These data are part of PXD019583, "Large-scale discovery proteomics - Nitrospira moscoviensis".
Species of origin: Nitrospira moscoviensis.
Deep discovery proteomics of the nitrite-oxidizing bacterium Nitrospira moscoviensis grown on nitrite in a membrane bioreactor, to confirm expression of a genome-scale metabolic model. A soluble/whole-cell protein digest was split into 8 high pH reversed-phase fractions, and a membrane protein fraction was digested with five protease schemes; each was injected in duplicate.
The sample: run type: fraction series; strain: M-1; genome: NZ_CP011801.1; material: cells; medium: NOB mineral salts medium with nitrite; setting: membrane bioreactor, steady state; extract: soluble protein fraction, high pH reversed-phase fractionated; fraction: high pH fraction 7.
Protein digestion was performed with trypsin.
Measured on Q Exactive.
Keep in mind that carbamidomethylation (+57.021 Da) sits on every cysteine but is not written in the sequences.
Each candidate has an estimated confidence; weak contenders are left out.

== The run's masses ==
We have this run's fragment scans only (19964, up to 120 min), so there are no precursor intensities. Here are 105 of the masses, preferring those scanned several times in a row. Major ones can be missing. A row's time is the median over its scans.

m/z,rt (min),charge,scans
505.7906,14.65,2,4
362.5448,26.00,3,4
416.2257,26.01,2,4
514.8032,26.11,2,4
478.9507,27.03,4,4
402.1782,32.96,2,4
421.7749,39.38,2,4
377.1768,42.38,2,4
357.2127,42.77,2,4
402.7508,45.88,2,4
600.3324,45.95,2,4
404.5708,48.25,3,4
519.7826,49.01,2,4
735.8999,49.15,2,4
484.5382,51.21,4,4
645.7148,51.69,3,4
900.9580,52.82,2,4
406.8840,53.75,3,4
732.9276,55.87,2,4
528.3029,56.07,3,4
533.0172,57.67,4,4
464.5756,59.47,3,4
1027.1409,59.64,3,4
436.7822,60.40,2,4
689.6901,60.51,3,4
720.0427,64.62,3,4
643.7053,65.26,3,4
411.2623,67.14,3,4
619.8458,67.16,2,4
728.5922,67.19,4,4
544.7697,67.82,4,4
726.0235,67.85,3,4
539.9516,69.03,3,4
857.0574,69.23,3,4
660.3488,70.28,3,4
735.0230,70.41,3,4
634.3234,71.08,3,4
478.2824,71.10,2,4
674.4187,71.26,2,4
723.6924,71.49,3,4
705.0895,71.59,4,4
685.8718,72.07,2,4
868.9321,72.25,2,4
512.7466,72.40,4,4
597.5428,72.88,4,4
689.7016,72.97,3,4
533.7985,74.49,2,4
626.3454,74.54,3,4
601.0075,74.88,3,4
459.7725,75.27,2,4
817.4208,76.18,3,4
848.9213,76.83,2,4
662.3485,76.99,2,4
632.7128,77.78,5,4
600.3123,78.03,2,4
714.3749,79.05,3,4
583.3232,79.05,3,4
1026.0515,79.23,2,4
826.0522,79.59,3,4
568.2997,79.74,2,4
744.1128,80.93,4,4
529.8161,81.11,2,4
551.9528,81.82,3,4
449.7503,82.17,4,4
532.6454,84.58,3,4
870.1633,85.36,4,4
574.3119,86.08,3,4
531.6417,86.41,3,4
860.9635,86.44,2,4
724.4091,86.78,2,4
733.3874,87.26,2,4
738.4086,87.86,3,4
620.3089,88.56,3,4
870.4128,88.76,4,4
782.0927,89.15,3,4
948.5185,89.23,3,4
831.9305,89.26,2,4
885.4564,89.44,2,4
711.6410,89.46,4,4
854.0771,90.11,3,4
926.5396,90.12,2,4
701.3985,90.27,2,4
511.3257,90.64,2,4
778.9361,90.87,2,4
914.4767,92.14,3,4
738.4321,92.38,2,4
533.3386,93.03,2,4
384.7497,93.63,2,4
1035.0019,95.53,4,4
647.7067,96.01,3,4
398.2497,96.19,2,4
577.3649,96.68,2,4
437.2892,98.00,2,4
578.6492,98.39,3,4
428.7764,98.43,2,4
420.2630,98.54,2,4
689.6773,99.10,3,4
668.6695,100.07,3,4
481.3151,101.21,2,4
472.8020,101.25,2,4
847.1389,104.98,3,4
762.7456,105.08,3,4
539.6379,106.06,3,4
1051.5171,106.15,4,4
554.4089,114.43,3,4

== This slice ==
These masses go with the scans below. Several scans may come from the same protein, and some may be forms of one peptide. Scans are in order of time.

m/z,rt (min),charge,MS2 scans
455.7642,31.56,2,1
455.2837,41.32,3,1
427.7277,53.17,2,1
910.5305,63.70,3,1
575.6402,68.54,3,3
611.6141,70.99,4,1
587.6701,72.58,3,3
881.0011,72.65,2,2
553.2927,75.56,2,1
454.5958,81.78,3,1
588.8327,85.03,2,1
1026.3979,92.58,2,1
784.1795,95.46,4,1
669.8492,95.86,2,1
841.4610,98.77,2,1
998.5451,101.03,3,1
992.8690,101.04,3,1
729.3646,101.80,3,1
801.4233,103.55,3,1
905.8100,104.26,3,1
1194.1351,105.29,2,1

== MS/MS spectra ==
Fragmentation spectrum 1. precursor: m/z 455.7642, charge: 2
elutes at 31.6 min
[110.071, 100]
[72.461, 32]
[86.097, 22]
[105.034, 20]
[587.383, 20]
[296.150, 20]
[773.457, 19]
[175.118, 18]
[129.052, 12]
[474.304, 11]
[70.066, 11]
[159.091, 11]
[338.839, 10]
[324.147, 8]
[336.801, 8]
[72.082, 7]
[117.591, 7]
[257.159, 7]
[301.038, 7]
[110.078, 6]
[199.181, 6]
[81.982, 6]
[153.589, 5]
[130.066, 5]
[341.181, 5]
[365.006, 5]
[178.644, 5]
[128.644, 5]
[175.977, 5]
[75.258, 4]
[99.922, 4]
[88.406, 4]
Candidates, best first:
1) HWITVVR [near certain, 98%]
What each peak is: [(110.07, "H immonium"), (86.10, "L/I immonium"), (587.38, "y5"), (296.15, "a2"), (773.46, "y6"), (175.12, "y1"), (474.30, "y4"), (159.09, "W immonium"), (324.15, "b2"), (72.08, "V immonium"), (257.16, "y2-NH3")]

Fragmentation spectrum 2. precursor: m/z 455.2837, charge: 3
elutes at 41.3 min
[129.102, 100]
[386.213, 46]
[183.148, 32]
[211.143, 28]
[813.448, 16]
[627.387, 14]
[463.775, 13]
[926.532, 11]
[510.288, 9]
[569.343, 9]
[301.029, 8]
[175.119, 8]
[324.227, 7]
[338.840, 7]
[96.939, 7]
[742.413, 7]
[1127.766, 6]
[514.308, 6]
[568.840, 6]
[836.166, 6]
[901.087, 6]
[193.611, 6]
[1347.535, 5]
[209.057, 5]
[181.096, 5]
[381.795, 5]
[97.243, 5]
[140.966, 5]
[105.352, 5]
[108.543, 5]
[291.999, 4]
Candidates, best first:
1) KVPLLADLKPGGR [near certain, 99%]
What each peak is: [(386.21, "y4"), (211.14, "b2-NH3"), (813.45, "y8"), (627.39, "y6"), (463.78, "y9²⁺"), (926.53, "y9"), (510.29, "int PLLAD"), (175.12, "y1"), (324.23, "int PLL"), (742.41, "y7"), (514.31, "y5"), (568.84, "y11²⁺"), (193.61, "y4²⁺")]

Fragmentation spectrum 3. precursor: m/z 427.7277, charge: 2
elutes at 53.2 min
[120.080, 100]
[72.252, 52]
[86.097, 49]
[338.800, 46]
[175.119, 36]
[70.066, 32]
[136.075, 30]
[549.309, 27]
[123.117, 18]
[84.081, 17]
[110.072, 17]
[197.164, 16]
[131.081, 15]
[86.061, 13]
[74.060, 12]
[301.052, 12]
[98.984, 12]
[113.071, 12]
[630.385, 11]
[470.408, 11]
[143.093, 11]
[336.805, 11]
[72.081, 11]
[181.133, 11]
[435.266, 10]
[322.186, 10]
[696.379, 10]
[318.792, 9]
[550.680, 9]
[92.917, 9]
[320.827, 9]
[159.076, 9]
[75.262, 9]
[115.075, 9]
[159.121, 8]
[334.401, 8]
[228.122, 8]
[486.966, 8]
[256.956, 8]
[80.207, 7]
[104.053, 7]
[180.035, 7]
Candidates, best first:
1) GTFNLFR [near certain, 99%]
What each peak is: [(120.08, "F immonium"), (86.10, "L/I immonium"), (175.12, "y1"), (549.31, "y4"), (131.08, "a2"), (74.06, "T immonium"), (435.27, "y3"), (322.19, "y2"), (696.38, "y5"), (159.08, "b2")]

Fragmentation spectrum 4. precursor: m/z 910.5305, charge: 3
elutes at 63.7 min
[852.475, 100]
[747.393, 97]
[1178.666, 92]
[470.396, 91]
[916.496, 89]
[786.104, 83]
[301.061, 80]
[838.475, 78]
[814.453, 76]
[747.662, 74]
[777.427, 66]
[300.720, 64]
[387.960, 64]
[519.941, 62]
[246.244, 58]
Candidates, best first:
1) ERDGQQVLRPLSNPIKPTGGLVILK via the M+1 peak [toss-up, 50%]
What each peak is: [(852.48, "b15²⁺"), (747.39, "b13²⁺"), (1178.67, "b22²⁺"), (916.50, "b16²⁺")]

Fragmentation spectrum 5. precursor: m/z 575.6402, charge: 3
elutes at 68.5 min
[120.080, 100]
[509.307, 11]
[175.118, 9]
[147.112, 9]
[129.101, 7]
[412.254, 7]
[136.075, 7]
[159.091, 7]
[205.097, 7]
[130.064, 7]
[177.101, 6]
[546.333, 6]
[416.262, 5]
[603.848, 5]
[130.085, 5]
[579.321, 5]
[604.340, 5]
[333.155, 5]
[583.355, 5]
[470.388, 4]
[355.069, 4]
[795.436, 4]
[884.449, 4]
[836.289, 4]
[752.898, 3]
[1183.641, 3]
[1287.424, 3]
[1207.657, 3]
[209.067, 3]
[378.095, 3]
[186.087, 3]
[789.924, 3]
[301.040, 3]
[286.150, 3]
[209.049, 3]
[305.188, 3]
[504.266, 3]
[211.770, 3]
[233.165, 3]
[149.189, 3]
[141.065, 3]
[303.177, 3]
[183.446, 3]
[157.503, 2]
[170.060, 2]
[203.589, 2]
Candidates, best first:
1) FGQWDALLREPPPAK [near certain, 99%]
What each peak is: [(120.08, "F immonium"), (509.31, "y5"), (147.11, "y1"), (129.10, "y1-H2O"), (412.25, "y4"), (159.09, "W immonium"), (205.10, "b2"), (177.10, "a2"), (546.33, "y10²⁺"), (603.85, "y11²⁺"), (130.09, "y1-NH3"), (333.16, "b3"), (186.09, "int GQ"), (286.15, "int RE")]

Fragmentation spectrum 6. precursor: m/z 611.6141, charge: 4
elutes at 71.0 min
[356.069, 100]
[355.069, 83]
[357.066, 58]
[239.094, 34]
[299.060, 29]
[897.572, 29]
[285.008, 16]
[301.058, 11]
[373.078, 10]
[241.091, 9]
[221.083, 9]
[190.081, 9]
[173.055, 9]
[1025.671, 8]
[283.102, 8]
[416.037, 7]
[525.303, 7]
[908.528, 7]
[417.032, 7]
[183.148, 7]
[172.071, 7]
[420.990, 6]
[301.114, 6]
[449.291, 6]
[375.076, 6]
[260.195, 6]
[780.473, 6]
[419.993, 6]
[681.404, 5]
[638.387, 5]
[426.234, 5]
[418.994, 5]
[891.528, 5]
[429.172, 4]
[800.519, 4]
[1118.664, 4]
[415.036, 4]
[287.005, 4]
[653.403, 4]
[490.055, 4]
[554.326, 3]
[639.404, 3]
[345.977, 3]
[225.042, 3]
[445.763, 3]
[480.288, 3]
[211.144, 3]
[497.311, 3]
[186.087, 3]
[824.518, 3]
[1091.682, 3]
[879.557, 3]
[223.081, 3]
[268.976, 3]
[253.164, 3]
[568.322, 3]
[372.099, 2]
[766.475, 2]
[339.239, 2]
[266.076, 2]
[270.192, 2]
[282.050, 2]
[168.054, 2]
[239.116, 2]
Candidates, best first:
1) DGQQVLRPLSNPIKPTGGLVILK [very likely, 90%]
What each peak is: [(897.57, "y9"), (173.06, "b2"), (1025.67, "y10"), (283.10, "b3-H2O"), (301.11, "b3"), (449.29, "y9²⁺"), (260.20, "y2"), (429.17, "b4"), (800.52, "y8"), (639.40, "y18³⁺"), (879.56, "y9-H2O"), (766.48, "y15-H2O²⁺")]

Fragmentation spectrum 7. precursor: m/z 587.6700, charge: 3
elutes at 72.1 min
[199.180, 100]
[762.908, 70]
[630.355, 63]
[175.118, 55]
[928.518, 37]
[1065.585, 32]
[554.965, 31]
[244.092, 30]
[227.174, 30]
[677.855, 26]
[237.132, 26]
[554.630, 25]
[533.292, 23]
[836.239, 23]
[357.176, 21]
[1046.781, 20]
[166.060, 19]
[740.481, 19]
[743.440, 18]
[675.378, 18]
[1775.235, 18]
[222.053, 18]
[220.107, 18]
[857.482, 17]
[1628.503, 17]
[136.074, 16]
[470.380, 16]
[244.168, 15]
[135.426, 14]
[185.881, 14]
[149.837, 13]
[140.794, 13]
Candidates, best first:
1) LLDAGLLHANLPTVTGR [very likely, 90%]
What each peak is: [(199.18, "a2"), (630.36, "y6"), (175.12, "y1"), (928.52, "y9"), (1065.59, "y10"), (244.09, "int DAG"), (227.17, "b2"), (533.29, "y10²⁺"), (357.18, "int LDAG"), (743.44, "y7"), (857.48, "y8")]

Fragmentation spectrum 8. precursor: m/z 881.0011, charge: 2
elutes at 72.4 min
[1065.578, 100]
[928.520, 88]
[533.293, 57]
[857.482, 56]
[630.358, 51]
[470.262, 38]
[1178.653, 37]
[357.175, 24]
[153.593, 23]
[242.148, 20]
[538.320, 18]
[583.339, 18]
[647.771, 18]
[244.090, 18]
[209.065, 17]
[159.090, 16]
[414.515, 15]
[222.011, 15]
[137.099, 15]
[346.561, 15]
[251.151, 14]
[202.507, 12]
Same neutral mass as scan 7, at another charge and at about the same time. The peaks in common include that scan's y6, y8, y9, y10 and y10²⁺.
Candidates, best first:
1) LLDAGLLHANLPTVTGR [very likely, 90%]
What each peak is: [(1065.58, "y10"), (928.52, "y9"), (533.29, "y10²⁺"), (857.48, "y8"), (630.36, "y6"), (470.26, "b5"), (1178.65, "y11"), (357.18, "int LDAG"), (242.15, "int AGL"), (583.34, "b6"), (244.09, "int DAG"), (251.15, "int LH")]

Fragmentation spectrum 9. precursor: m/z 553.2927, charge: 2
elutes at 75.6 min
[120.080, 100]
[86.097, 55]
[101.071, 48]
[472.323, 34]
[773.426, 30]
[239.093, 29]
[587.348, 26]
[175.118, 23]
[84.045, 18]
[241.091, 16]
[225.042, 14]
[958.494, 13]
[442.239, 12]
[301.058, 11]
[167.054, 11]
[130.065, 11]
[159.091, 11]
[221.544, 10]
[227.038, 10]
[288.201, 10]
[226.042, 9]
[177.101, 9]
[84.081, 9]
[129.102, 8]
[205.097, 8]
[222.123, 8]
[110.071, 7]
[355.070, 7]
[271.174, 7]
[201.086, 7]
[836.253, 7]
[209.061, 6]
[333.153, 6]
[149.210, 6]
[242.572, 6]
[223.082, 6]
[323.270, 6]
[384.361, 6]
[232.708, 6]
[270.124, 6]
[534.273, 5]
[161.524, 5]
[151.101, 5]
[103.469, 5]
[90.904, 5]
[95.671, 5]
Candidates, best first:
1) FGQWDALLR [near certain, 99%]
What each peak is: [(120.08, "F immonium"), (86.10, "L/I immonium"), (101.07, "Q immonium"), (472.32, "y4"), (773.43, "y6"), (587.35, "y5"), (175.12, "y1"), (84.05, "Q-NH3 immonium"), (958.49, "y8"), (442.24, "y7-H2O²⁺"), (159.09, "W immonium"), (288.20, "y2"), (177.10, "a2"), (205.10, "b2"), (271.17, "y2-NH3"), (333.15, "b3")]

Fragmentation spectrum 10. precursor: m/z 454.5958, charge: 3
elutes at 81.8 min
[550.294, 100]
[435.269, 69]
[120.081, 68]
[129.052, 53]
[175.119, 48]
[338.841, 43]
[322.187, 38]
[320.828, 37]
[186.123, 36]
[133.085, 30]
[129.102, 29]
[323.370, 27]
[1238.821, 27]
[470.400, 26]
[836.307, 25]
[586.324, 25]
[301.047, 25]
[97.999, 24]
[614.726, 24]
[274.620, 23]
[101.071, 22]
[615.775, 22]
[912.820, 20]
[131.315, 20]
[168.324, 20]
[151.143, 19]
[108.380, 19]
Candidates, best first:
1) GKLIESALDLFR [very likely, 90%]
What each peak is: [(550.29, "y4"), (435.27, "y3"), (120.08, "F immonium"), (175.12, "y1"), (322.19, "y2"), (186.12, "b2")]

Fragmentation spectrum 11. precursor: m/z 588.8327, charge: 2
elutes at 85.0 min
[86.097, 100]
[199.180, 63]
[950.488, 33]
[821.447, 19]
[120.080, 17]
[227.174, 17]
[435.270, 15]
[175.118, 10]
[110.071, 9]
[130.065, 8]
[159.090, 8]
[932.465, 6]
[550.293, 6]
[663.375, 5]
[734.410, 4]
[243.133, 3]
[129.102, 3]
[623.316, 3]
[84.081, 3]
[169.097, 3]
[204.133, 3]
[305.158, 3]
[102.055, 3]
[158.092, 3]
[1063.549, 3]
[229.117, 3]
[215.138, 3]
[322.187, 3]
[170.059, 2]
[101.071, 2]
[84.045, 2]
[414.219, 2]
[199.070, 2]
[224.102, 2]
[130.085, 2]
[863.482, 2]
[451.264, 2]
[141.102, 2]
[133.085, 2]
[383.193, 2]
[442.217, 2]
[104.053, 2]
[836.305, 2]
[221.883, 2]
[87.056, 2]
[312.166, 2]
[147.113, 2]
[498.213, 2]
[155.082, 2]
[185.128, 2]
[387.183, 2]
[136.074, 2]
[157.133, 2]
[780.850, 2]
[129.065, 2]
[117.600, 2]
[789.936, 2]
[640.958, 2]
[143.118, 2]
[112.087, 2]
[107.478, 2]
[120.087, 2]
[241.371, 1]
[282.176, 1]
Compared with scan 10, this peptide measures about 185.11 Da lighter. The peaks in common include scan 10's y1, y2, y3 and y4.
Candidates, best first:
1) LIESALDLFR [near certain, 99%]
What each peak is: [(86.10, "L/I immonium"), (199.18, "a2"), (950.49, "y8"), (821.45, "y7"), (120.08, "F immonium"), (227.17, "b2"), (435.27, "y3"), (175.12, "y1"), (932.47, "y8-H2O"), (550.29, "y4"), (663.38, "y5"), (734.41, "y6"), (243.13, "int IE"), (305.16, "y2-NH3"), (102.06, "E immonium"), (158.09, "y1-NH3"), (229.12, "int LD"), (215.14, "int IE-CO"), (322.19, "y2"), (84.05, "E-H2O immonium"), (185.13, "int AL"), (387.18, "int SALD"), (157.13, "int AL-CO"), (112.09, "R-NH3 immonium")]

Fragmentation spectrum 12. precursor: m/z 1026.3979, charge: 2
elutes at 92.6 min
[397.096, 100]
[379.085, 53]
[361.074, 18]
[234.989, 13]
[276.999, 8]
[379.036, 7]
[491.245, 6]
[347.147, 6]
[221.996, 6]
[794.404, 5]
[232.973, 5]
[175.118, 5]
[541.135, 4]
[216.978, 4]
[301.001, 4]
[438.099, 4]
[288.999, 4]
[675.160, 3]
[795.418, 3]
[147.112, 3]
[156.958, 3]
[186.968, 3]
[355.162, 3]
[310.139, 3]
Candidates, best first: unassigned

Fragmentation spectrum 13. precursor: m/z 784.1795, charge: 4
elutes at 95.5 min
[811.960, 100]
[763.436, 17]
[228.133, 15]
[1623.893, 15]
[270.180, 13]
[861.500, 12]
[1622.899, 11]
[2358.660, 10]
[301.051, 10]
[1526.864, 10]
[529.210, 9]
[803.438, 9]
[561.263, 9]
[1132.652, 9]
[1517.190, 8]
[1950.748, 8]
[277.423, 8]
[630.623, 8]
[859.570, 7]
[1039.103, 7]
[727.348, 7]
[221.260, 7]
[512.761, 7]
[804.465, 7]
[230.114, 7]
Candidates, best first:
1) VQSTVPDMNAVGLVVPPQATDSQVIGLLKR via the M+1 peak [toss-up, 55%]
What each peak is: [(811.96, "y15²⁺"), (763.44, "y14²⁺"), (228.13, "b2"), (1623.89, "y15 iso1"), (270.18, "int VGL"), (861.50, "y16²⁺"), (1622.90, "y15"), (803.44, "y15-NH3²⁺"), (727.35, "b7")]

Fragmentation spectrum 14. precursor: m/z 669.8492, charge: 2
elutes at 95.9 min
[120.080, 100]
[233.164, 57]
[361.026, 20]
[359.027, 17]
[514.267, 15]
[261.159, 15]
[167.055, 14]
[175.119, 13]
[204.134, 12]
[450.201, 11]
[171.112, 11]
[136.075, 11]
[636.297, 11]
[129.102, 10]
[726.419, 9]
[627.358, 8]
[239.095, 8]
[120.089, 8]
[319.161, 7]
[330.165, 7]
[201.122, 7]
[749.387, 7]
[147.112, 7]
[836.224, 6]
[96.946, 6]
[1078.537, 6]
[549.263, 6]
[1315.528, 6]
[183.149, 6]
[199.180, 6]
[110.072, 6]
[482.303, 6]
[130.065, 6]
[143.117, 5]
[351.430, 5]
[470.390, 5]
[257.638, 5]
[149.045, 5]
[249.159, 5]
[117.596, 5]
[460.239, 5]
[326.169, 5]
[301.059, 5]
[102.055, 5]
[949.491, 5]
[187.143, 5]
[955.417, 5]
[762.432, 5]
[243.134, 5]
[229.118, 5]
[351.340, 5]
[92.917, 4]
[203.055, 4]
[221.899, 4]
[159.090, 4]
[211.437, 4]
Candidates, best first:
1) FLESLLSVMDGK [near certain, 99%]
What each peak is: [(120.08, "F immonium"), (233.16, "a2"), (261.16, "b2"), (204.13, "y2"), (450.20, "y4"), (636.30, "y6"), (129.10, "y1-H2O"), (319.16, "y3"), (330.17, "int LES"), (201.12, "int SL"), (749.39, "y7"), (147.11, "y1"), (1078.54, "y10"), (549.26, "y5"), (102.06, "E immonium"), (949.49, "y9"), (243.13, "int LE")]

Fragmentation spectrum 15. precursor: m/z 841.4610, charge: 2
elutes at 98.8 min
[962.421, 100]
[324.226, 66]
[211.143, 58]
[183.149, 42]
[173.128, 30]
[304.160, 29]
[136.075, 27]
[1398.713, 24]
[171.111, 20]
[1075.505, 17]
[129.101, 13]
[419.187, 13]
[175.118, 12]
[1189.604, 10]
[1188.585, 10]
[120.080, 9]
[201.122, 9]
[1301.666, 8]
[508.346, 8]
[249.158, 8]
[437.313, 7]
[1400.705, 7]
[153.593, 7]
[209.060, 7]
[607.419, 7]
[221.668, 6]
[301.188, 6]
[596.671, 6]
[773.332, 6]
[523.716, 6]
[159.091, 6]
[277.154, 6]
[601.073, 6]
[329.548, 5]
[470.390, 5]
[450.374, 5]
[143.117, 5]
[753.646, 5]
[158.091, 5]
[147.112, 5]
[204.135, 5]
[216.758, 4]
Candidates, best first:
1) AVIPILIPMISDDER [near certain, 99%]
What each peak is: [(962.42, "y8"), (324.23, "int IPI"), (304.16, "y2"), (1398.71, "y12"), (171.11, "b2"), (1075.51, "y9"), (419.19, "y3"), (175.12, "y1"), (1188.59, "y10"), (1301.67, "y11"), (437.31, "int IPIL"), (607.42, "b6"), (143.12, "a2"), (158.09, "y1-NH3")]

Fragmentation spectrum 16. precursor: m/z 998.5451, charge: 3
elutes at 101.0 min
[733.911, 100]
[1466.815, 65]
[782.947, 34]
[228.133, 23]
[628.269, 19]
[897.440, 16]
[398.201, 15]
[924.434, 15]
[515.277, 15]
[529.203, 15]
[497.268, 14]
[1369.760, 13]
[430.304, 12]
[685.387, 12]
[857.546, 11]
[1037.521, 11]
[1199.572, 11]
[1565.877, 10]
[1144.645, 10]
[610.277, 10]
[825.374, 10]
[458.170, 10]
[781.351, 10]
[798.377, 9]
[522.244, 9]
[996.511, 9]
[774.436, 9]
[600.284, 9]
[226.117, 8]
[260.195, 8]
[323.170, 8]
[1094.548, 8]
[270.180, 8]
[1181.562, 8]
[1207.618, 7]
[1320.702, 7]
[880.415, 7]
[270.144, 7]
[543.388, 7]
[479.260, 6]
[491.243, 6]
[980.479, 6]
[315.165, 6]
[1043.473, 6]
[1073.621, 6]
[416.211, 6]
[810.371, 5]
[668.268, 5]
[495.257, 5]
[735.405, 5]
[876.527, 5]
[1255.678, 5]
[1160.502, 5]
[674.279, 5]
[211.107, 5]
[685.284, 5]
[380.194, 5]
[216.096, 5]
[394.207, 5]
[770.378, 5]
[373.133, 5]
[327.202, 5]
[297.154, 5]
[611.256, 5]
Candidates, best first:
1) VQSTVPDM[+15.9949]NAVGLVVPPQATDSQVIGLLK via the M+1 peak [likely, 80%]
2) VQSTVPDM[+15.9949]N[+0.9840]AVGLVVPPQATDSQVIGLLK [long shot, 5%]
What each peak is for the leading candidate: [(733.91, "y14²⁺"), (1466.82, "y14"), (228.13, "b2"), (398.20, "b4-H2O"), (924.43, "b9-CH4SO"), (515.28, "b5"), (497.27, "b5-H2O"), (1369.76, "y13"), (430.30, "y4"), (685.39, "y13²⁺"), (857.55, "y8"), (1565.88, "y15"), (1144.65, "y11"), (610.28, "int PPQATD"), (774.44, "y15-H2O²⁺"), (226.12, "int PQ"), (260.20, "y2"), (323.17, "int PPQ"), (1094.55, "b11-CH4SO"), (270.18, "int VGL"), (543.39, "y5"), (315.17, "b3"), (1073.62, "y10"), (416.21, "b4"), (495.26, "int PPQAT"), (1255.68, "y12-NH3"), (211.11, "b2-NH3"), (216.10, "int QS"), (394.21, "int PPQA"), (297.15, "b3-H2O")]

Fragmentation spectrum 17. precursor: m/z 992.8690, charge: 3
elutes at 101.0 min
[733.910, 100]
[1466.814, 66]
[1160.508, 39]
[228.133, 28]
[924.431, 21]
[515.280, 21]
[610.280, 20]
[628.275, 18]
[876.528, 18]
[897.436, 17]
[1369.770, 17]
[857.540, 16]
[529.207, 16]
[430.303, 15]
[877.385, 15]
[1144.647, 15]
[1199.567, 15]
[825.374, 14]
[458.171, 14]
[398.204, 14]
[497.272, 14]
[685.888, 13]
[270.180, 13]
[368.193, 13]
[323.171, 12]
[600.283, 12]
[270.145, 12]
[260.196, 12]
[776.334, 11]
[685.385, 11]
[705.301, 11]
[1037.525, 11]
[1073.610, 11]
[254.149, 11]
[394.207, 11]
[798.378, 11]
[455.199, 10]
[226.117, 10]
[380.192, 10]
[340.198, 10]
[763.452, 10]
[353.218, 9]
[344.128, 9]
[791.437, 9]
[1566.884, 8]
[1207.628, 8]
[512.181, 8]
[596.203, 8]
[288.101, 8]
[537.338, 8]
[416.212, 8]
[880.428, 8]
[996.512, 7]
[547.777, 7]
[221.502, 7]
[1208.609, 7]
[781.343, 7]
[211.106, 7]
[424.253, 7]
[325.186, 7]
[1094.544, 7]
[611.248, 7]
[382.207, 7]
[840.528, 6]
Candidates, best first:
1) VQSTVPDMNAVGLVVPPQATDSQVIGLLK [very likely, 90%]
What each peak is: [(733.91, "y14²⁺"), (1466.81, "y14"), (228.13, "b2"), (515.28, "b5"), (610.28, "int PPQATD"), (628.28, "int PDMNAV"), (1369.77, "y13"), (857.54, "y8"), (529.21, "int PDMNA"), (430.30, "y4"), (1144.65, "y11"), (1199.57, "b12"), (458.17, "int PDMN"), (398.20, "b4-H2O"), (497.27, "b5-H2O"), (685.89, "y13²⁺ iso1"), (270.18, "int VGL"), (323.17, "int PPQ"), (260.20, "y2"), (685.39, "y13²⁺"), (1073.61, "y10"), (394.21, "int PPQA"), (226.12, "int PQ"), (344.13, "int PDM"), (416.21, "b4"), (211.11, "b2-NH3")]

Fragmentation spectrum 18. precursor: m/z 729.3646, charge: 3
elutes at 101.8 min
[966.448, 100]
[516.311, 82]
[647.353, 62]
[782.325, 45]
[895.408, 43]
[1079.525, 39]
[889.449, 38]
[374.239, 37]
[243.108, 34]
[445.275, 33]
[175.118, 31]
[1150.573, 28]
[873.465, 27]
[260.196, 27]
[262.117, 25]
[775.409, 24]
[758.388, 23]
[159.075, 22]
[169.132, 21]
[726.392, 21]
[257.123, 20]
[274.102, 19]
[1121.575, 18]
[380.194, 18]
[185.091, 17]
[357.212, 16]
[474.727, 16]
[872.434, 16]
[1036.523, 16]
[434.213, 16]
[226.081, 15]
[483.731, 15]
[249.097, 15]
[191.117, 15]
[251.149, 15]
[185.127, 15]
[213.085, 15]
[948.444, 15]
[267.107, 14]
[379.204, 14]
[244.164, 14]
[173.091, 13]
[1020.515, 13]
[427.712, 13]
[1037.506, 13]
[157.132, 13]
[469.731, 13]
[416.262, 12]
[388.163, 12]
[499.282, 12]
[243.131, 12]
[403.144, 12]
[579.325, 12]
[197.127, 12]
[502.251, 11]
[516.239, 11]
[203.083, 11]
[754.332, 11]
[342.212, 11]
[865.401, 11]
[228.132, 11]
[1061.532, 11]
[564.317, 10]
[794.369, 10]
Candidates, best first:
1) TGDEIEHLALAFNQMAANLK [near certain, 99%]
What each peak is: [(966.45, "b9"), (516.31, "y5"), (647.35, "y6"), (782.33, "b7"), (895.41, "b8"), (1079.53, "b10"), (889.45, "y8"), (374.24, "y3"), (243.11, "int NQ"), (445.28, "y4"), (1150.57, "b11"), (260.20, "y2"), (262.12, "int FN"), (775.41, "y7"), (758.39, "y7-NH3"), (159.08, "b2"), (257.12, "int AAN"), (274.10, "b3"), (380.19, "int IEH"), (357.21, "y3-NH3"), (474.73, "b9-H2O²⁺"), (872.43, "y8-NH3"), (1036.52, "y9"), (483.73, "b9²⁺"), (249.10, "int EH-H2O"), (251.15, "int HL"), (185.13, "int LA"), (948.44, "b9-H2O"), (267.11, "int EH"), (157.13, "int LA-CO"), (388.16, "int MAAN"), (499.28, "y5-NH3"), (243.13, "int EI"), (403.14, "b4"), (203.08, "int MA"), (754.33, "a7"), (228.13, "int NL"), (1061.53, "b10-H2O")]

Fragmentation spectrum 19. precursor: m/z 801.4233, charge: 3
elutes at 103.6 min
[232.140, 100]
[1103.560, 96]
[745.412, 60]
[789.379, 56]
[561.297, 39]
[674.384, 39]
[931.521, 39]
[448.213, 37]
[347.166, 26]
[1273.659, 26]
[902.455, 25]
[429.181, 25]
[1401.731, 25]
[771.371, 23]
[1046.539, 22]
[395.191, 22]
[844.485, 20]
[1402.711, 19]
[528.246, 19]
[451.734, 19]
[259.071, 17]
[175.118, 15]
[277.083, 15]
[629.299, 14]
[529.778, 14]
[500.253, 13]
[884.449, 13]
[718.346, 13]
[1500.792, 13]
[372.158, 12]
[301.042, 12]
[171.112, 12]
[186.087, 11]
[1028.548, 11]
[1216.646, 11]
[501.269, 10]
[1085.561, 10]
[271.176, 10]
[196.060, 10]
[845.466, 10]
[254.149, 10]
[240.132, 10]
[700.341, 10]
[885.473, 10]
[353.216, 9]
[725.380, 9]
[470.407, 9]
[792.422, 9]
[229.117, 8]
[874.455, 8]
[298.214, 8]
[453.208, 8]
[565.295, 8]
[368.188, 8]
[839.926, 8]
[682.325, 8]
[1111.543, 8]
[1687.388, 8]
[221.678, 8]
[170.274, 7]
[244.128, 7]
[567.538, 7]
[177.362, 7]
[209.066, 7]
Candidates, best first:
1) EM[+15.9949]LGVTAAIVGAGLGDSVALLTDGR [near certain, 99%]
What each peak is: [(232.14, "y2"), (1103.56, "y11"), (745.41, "y7"), (789.38, "b8"), (561.30, "y5"), (674.38, "y6"), (931.52, "y9"), (448.21, "y4"), (347.17, "y3"), (1273.66, "y13"), (902.46, "b9"), (429.18, "b4-H2O"), (1401.73, "y15"), (771.37, "b8-H2O"), (1046.54, "y10"), (844.49, "y8"), (528.25, "b5-H2O"), (259.07, "b2-H2O"), (175.12, "y1"), (277.08, "b2"), (629.30, "b6-H2O"), (884.45, "b9-H2O"), (718.35, "b7"), (1500.79, "y16"), (372.16, "b3-H2O"), (171.11, "int LG"), (186.09, "int GAG"), (1028.55, "y10-H2O"), (1216.65, "y12"), (1085.56, "y11-H2O"), (700.34, "b7-H2O"), (725.38, "b8-CH4SO"), (244.13, "int TAA")]

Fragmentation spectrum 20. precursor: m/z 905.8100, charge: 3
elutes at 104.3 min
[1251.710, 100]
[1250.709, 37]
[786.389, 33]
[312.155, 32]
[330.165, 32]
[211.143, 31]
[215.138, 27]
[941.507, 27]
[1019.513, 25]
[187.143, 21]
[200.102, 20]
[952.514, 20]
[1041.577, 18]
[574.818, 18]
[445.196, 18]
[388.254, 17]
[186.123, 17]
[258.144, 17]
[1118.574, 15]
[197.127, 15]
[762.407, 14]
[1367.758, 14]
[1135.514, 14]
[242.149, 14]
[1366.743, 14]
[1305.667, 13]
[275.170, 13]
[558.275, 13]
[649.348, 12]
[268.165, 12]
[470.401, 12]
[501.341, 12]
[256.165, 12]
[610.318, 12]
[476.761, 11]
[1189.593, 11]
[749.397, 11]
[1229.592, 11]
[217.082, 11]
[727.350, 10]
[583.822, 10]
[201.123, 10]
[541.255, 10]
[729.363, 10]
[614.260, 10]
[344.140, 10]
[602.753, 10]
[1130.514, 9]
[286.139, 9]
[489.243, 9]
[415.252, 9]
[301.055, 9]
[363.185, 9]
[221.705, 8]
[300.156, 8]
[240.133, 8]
Candidates, best first:
1) ADGKPIALDALTMLDAVDAACTLLQK via the M+1 peak [very likely, 90%]
What each peak is: [(1019.51, "y9"), (952.51, "b10"), (574.82, "b12-H2O²⁺"), (388.25, "y3"), (258.14, "y2-NH3"), (1118.57, "y10"), (762.41, "y6"), (275.17, "y2"), (649.35, "b13²⁺"), (501.34, "y4"), (476.76, "b10²⁺"), (583.82, "b12²⁺")]

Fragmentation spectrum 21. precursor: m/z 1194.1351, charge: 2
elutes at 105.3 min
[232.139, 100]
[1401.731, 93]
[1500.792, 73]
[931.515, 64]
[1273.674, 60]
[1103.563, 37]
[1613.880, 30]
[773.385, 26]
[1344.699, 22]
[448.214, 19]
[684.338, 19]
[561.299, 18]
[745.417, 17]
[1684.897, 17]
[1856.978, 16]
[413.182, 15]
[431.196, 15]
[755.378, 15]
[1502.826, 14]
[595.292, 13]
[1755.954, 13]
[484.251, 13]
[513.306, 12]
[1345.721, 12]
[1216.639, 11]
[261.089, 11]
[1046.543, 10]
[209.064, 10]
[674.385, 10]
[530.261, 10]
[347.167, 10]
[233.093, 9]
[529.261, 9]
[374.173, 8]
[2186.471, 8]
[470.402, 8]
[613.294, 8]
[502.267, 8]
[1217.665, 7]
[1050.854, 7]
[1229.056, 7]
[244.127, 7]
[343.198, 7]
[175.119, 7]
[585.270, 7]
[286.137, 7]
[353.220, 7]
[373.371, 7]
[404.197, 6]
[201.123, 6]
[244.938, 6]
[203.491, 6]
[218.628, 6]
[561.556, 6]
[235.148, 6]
Candidates, best first:
1) EMLGVTAAIVGAGLGDSVALLTDGR via the M+1 peak [near certain, 99%]
What each peak is: [(232.14, "y2"), (1401.73, "y15"), (1500.79, "y16"), (931.52, "y9"), (1273.67, "y13"), (1103.56, "y11"), (1613.88, "y17"), (773.39, "b8"), (1344.70, "y14"), (448.21, "y4"), (684.34, "b7-H2O"), (561.30, "y5"), (745.42, "y7"), (1684.90, "y18"), (1856.98, "y20"), (413.18, "b4-H2O"), (431.20, "b4"), (755.38, "b8-H2O"), (1755.95, "y19"), (1216.64, "y12"), (261.09, "b2"), (1046.54, "y10"), (674.39, "y6"), (530.26, "b5"), (347.17, "y3"), (233.09, "a2"), (374.17, "b3"), (613.29, "b6-H2O"), (502.27, "a5"), (244.13, "int TAA"), (343.20, "int VTAA"), (175.12, "y1"), (286.14, "int LGD"), (201.12, "int VT")]

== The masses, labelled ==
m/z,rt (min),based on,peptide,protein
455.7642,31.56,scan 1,HWITVVR,histidine kinase (A0A0K2GGD8)
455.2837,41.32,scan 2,KVPLLADLKPGGR,ilvD
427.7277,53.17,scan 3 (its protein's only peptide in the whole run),GTFNLFR,Putative Surface antigen D15 (A0A0K2G862) (rests on one peptide)
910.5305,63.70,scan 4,ERDGQQVLRPLSNPIKPTGGLVILK via the M+1 peak (uncertain),"ilvD, if the peptide is right"
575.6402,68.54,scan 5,FGQWDALLREPPPAK,Uncharacterized protein (A0A0K2GJT0)
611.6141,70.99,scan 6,DGQQVLRPLSNPIKPTGGLVILK,ilvD
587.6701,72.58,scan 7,LLDAGLLHANLPTVTGR,ilvD
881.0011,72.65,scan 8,LLDAGLLHANLPTVTGR,ilvD
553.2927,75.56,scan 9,FGQWDALLR,Uncharacterized protein (A0A0K2GJT0)
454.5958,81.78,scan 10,GKLIESALDLFR,hisG
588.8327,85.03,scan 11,LIESALDLFR,hisG
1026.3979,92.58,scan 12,no label,-
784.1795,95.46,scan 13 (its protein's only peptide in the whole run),VQSTVPDMNAVGLVVPPQATDSQVIGLLKR via the M+1 peak (uncertain),"Uncharacterized protein (A0A0K2G9C6), if the peptide is right (rests on one peptide)"
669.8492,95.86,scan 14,FLESLLSVMDGK,Iron-containing redox enzyme family protein (A0A0K2GDV4)
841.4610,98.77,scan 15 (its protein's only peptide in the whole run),AVIPILIPMISDDER,HEAT repeat domain-containing protein (A0A0K2GD76) (rests on one peptide)
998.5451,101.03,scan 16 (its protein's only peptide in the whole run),VQSTVPDM[+15.9949]NAVGLVVPPQATDSQVIGLLK via the M+1 peak (uncertain),Uncharacterized protein (A0A0K2G9C6) (rests on one peptide)
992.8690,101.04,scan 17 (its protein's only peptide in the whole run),VQSTVPDMNAVGLVVPPQATDSQVIGLLK,Uncharacterized protein (A0A0K2G9C6) (rests on one peptide)
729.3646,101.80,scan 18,TGDEIEHLALAFNQMAANLK,histidine kinase (A0A0K2GGD8)
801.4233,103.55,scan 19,EM[+15.9949]LGVTAAIVGAGLGDSVALLTDGR,ilvD
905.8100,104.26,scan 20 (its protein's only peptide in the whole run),ADGKPIALDALTMLDAVDAACTLLQK via the M+1 peak,hypF (rests on one peptide)
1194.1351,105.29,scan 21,EMLGVTAAIVGAGLGDSVALLTDGR via the M+1 peak,ilvD

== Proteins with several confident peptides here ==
- Scans 1 and 18: 2 peptides of histidine kinase (NITMOv2_3631, A0A0K2GGD8). These scans cover residues 313-319 and 385-404 of its 1059 residues.
- Scans 2, 6, 7, 8, 19 and 21: 4 peptides of Dihydroxy-acid dehydratase (ilvD, A0A0K2GGT9). These scans cover residues 302-314, 333-349, 362-384 and 447-471 of its 557 residues. Scan 4 may belong here too.
- Scans 5 and 9: 2 peptides of Uncharacterized protein (NITMOv2_4828, A0A0K2GJT0). These scans cover residues 385-399 of its 575 residues.
- Scans 10 and 11: 2 peptides of ATP phosphoribosyltransferase (hisG, A0A0K2G8S0). These scans cover residues 13-24 of its 236 residues.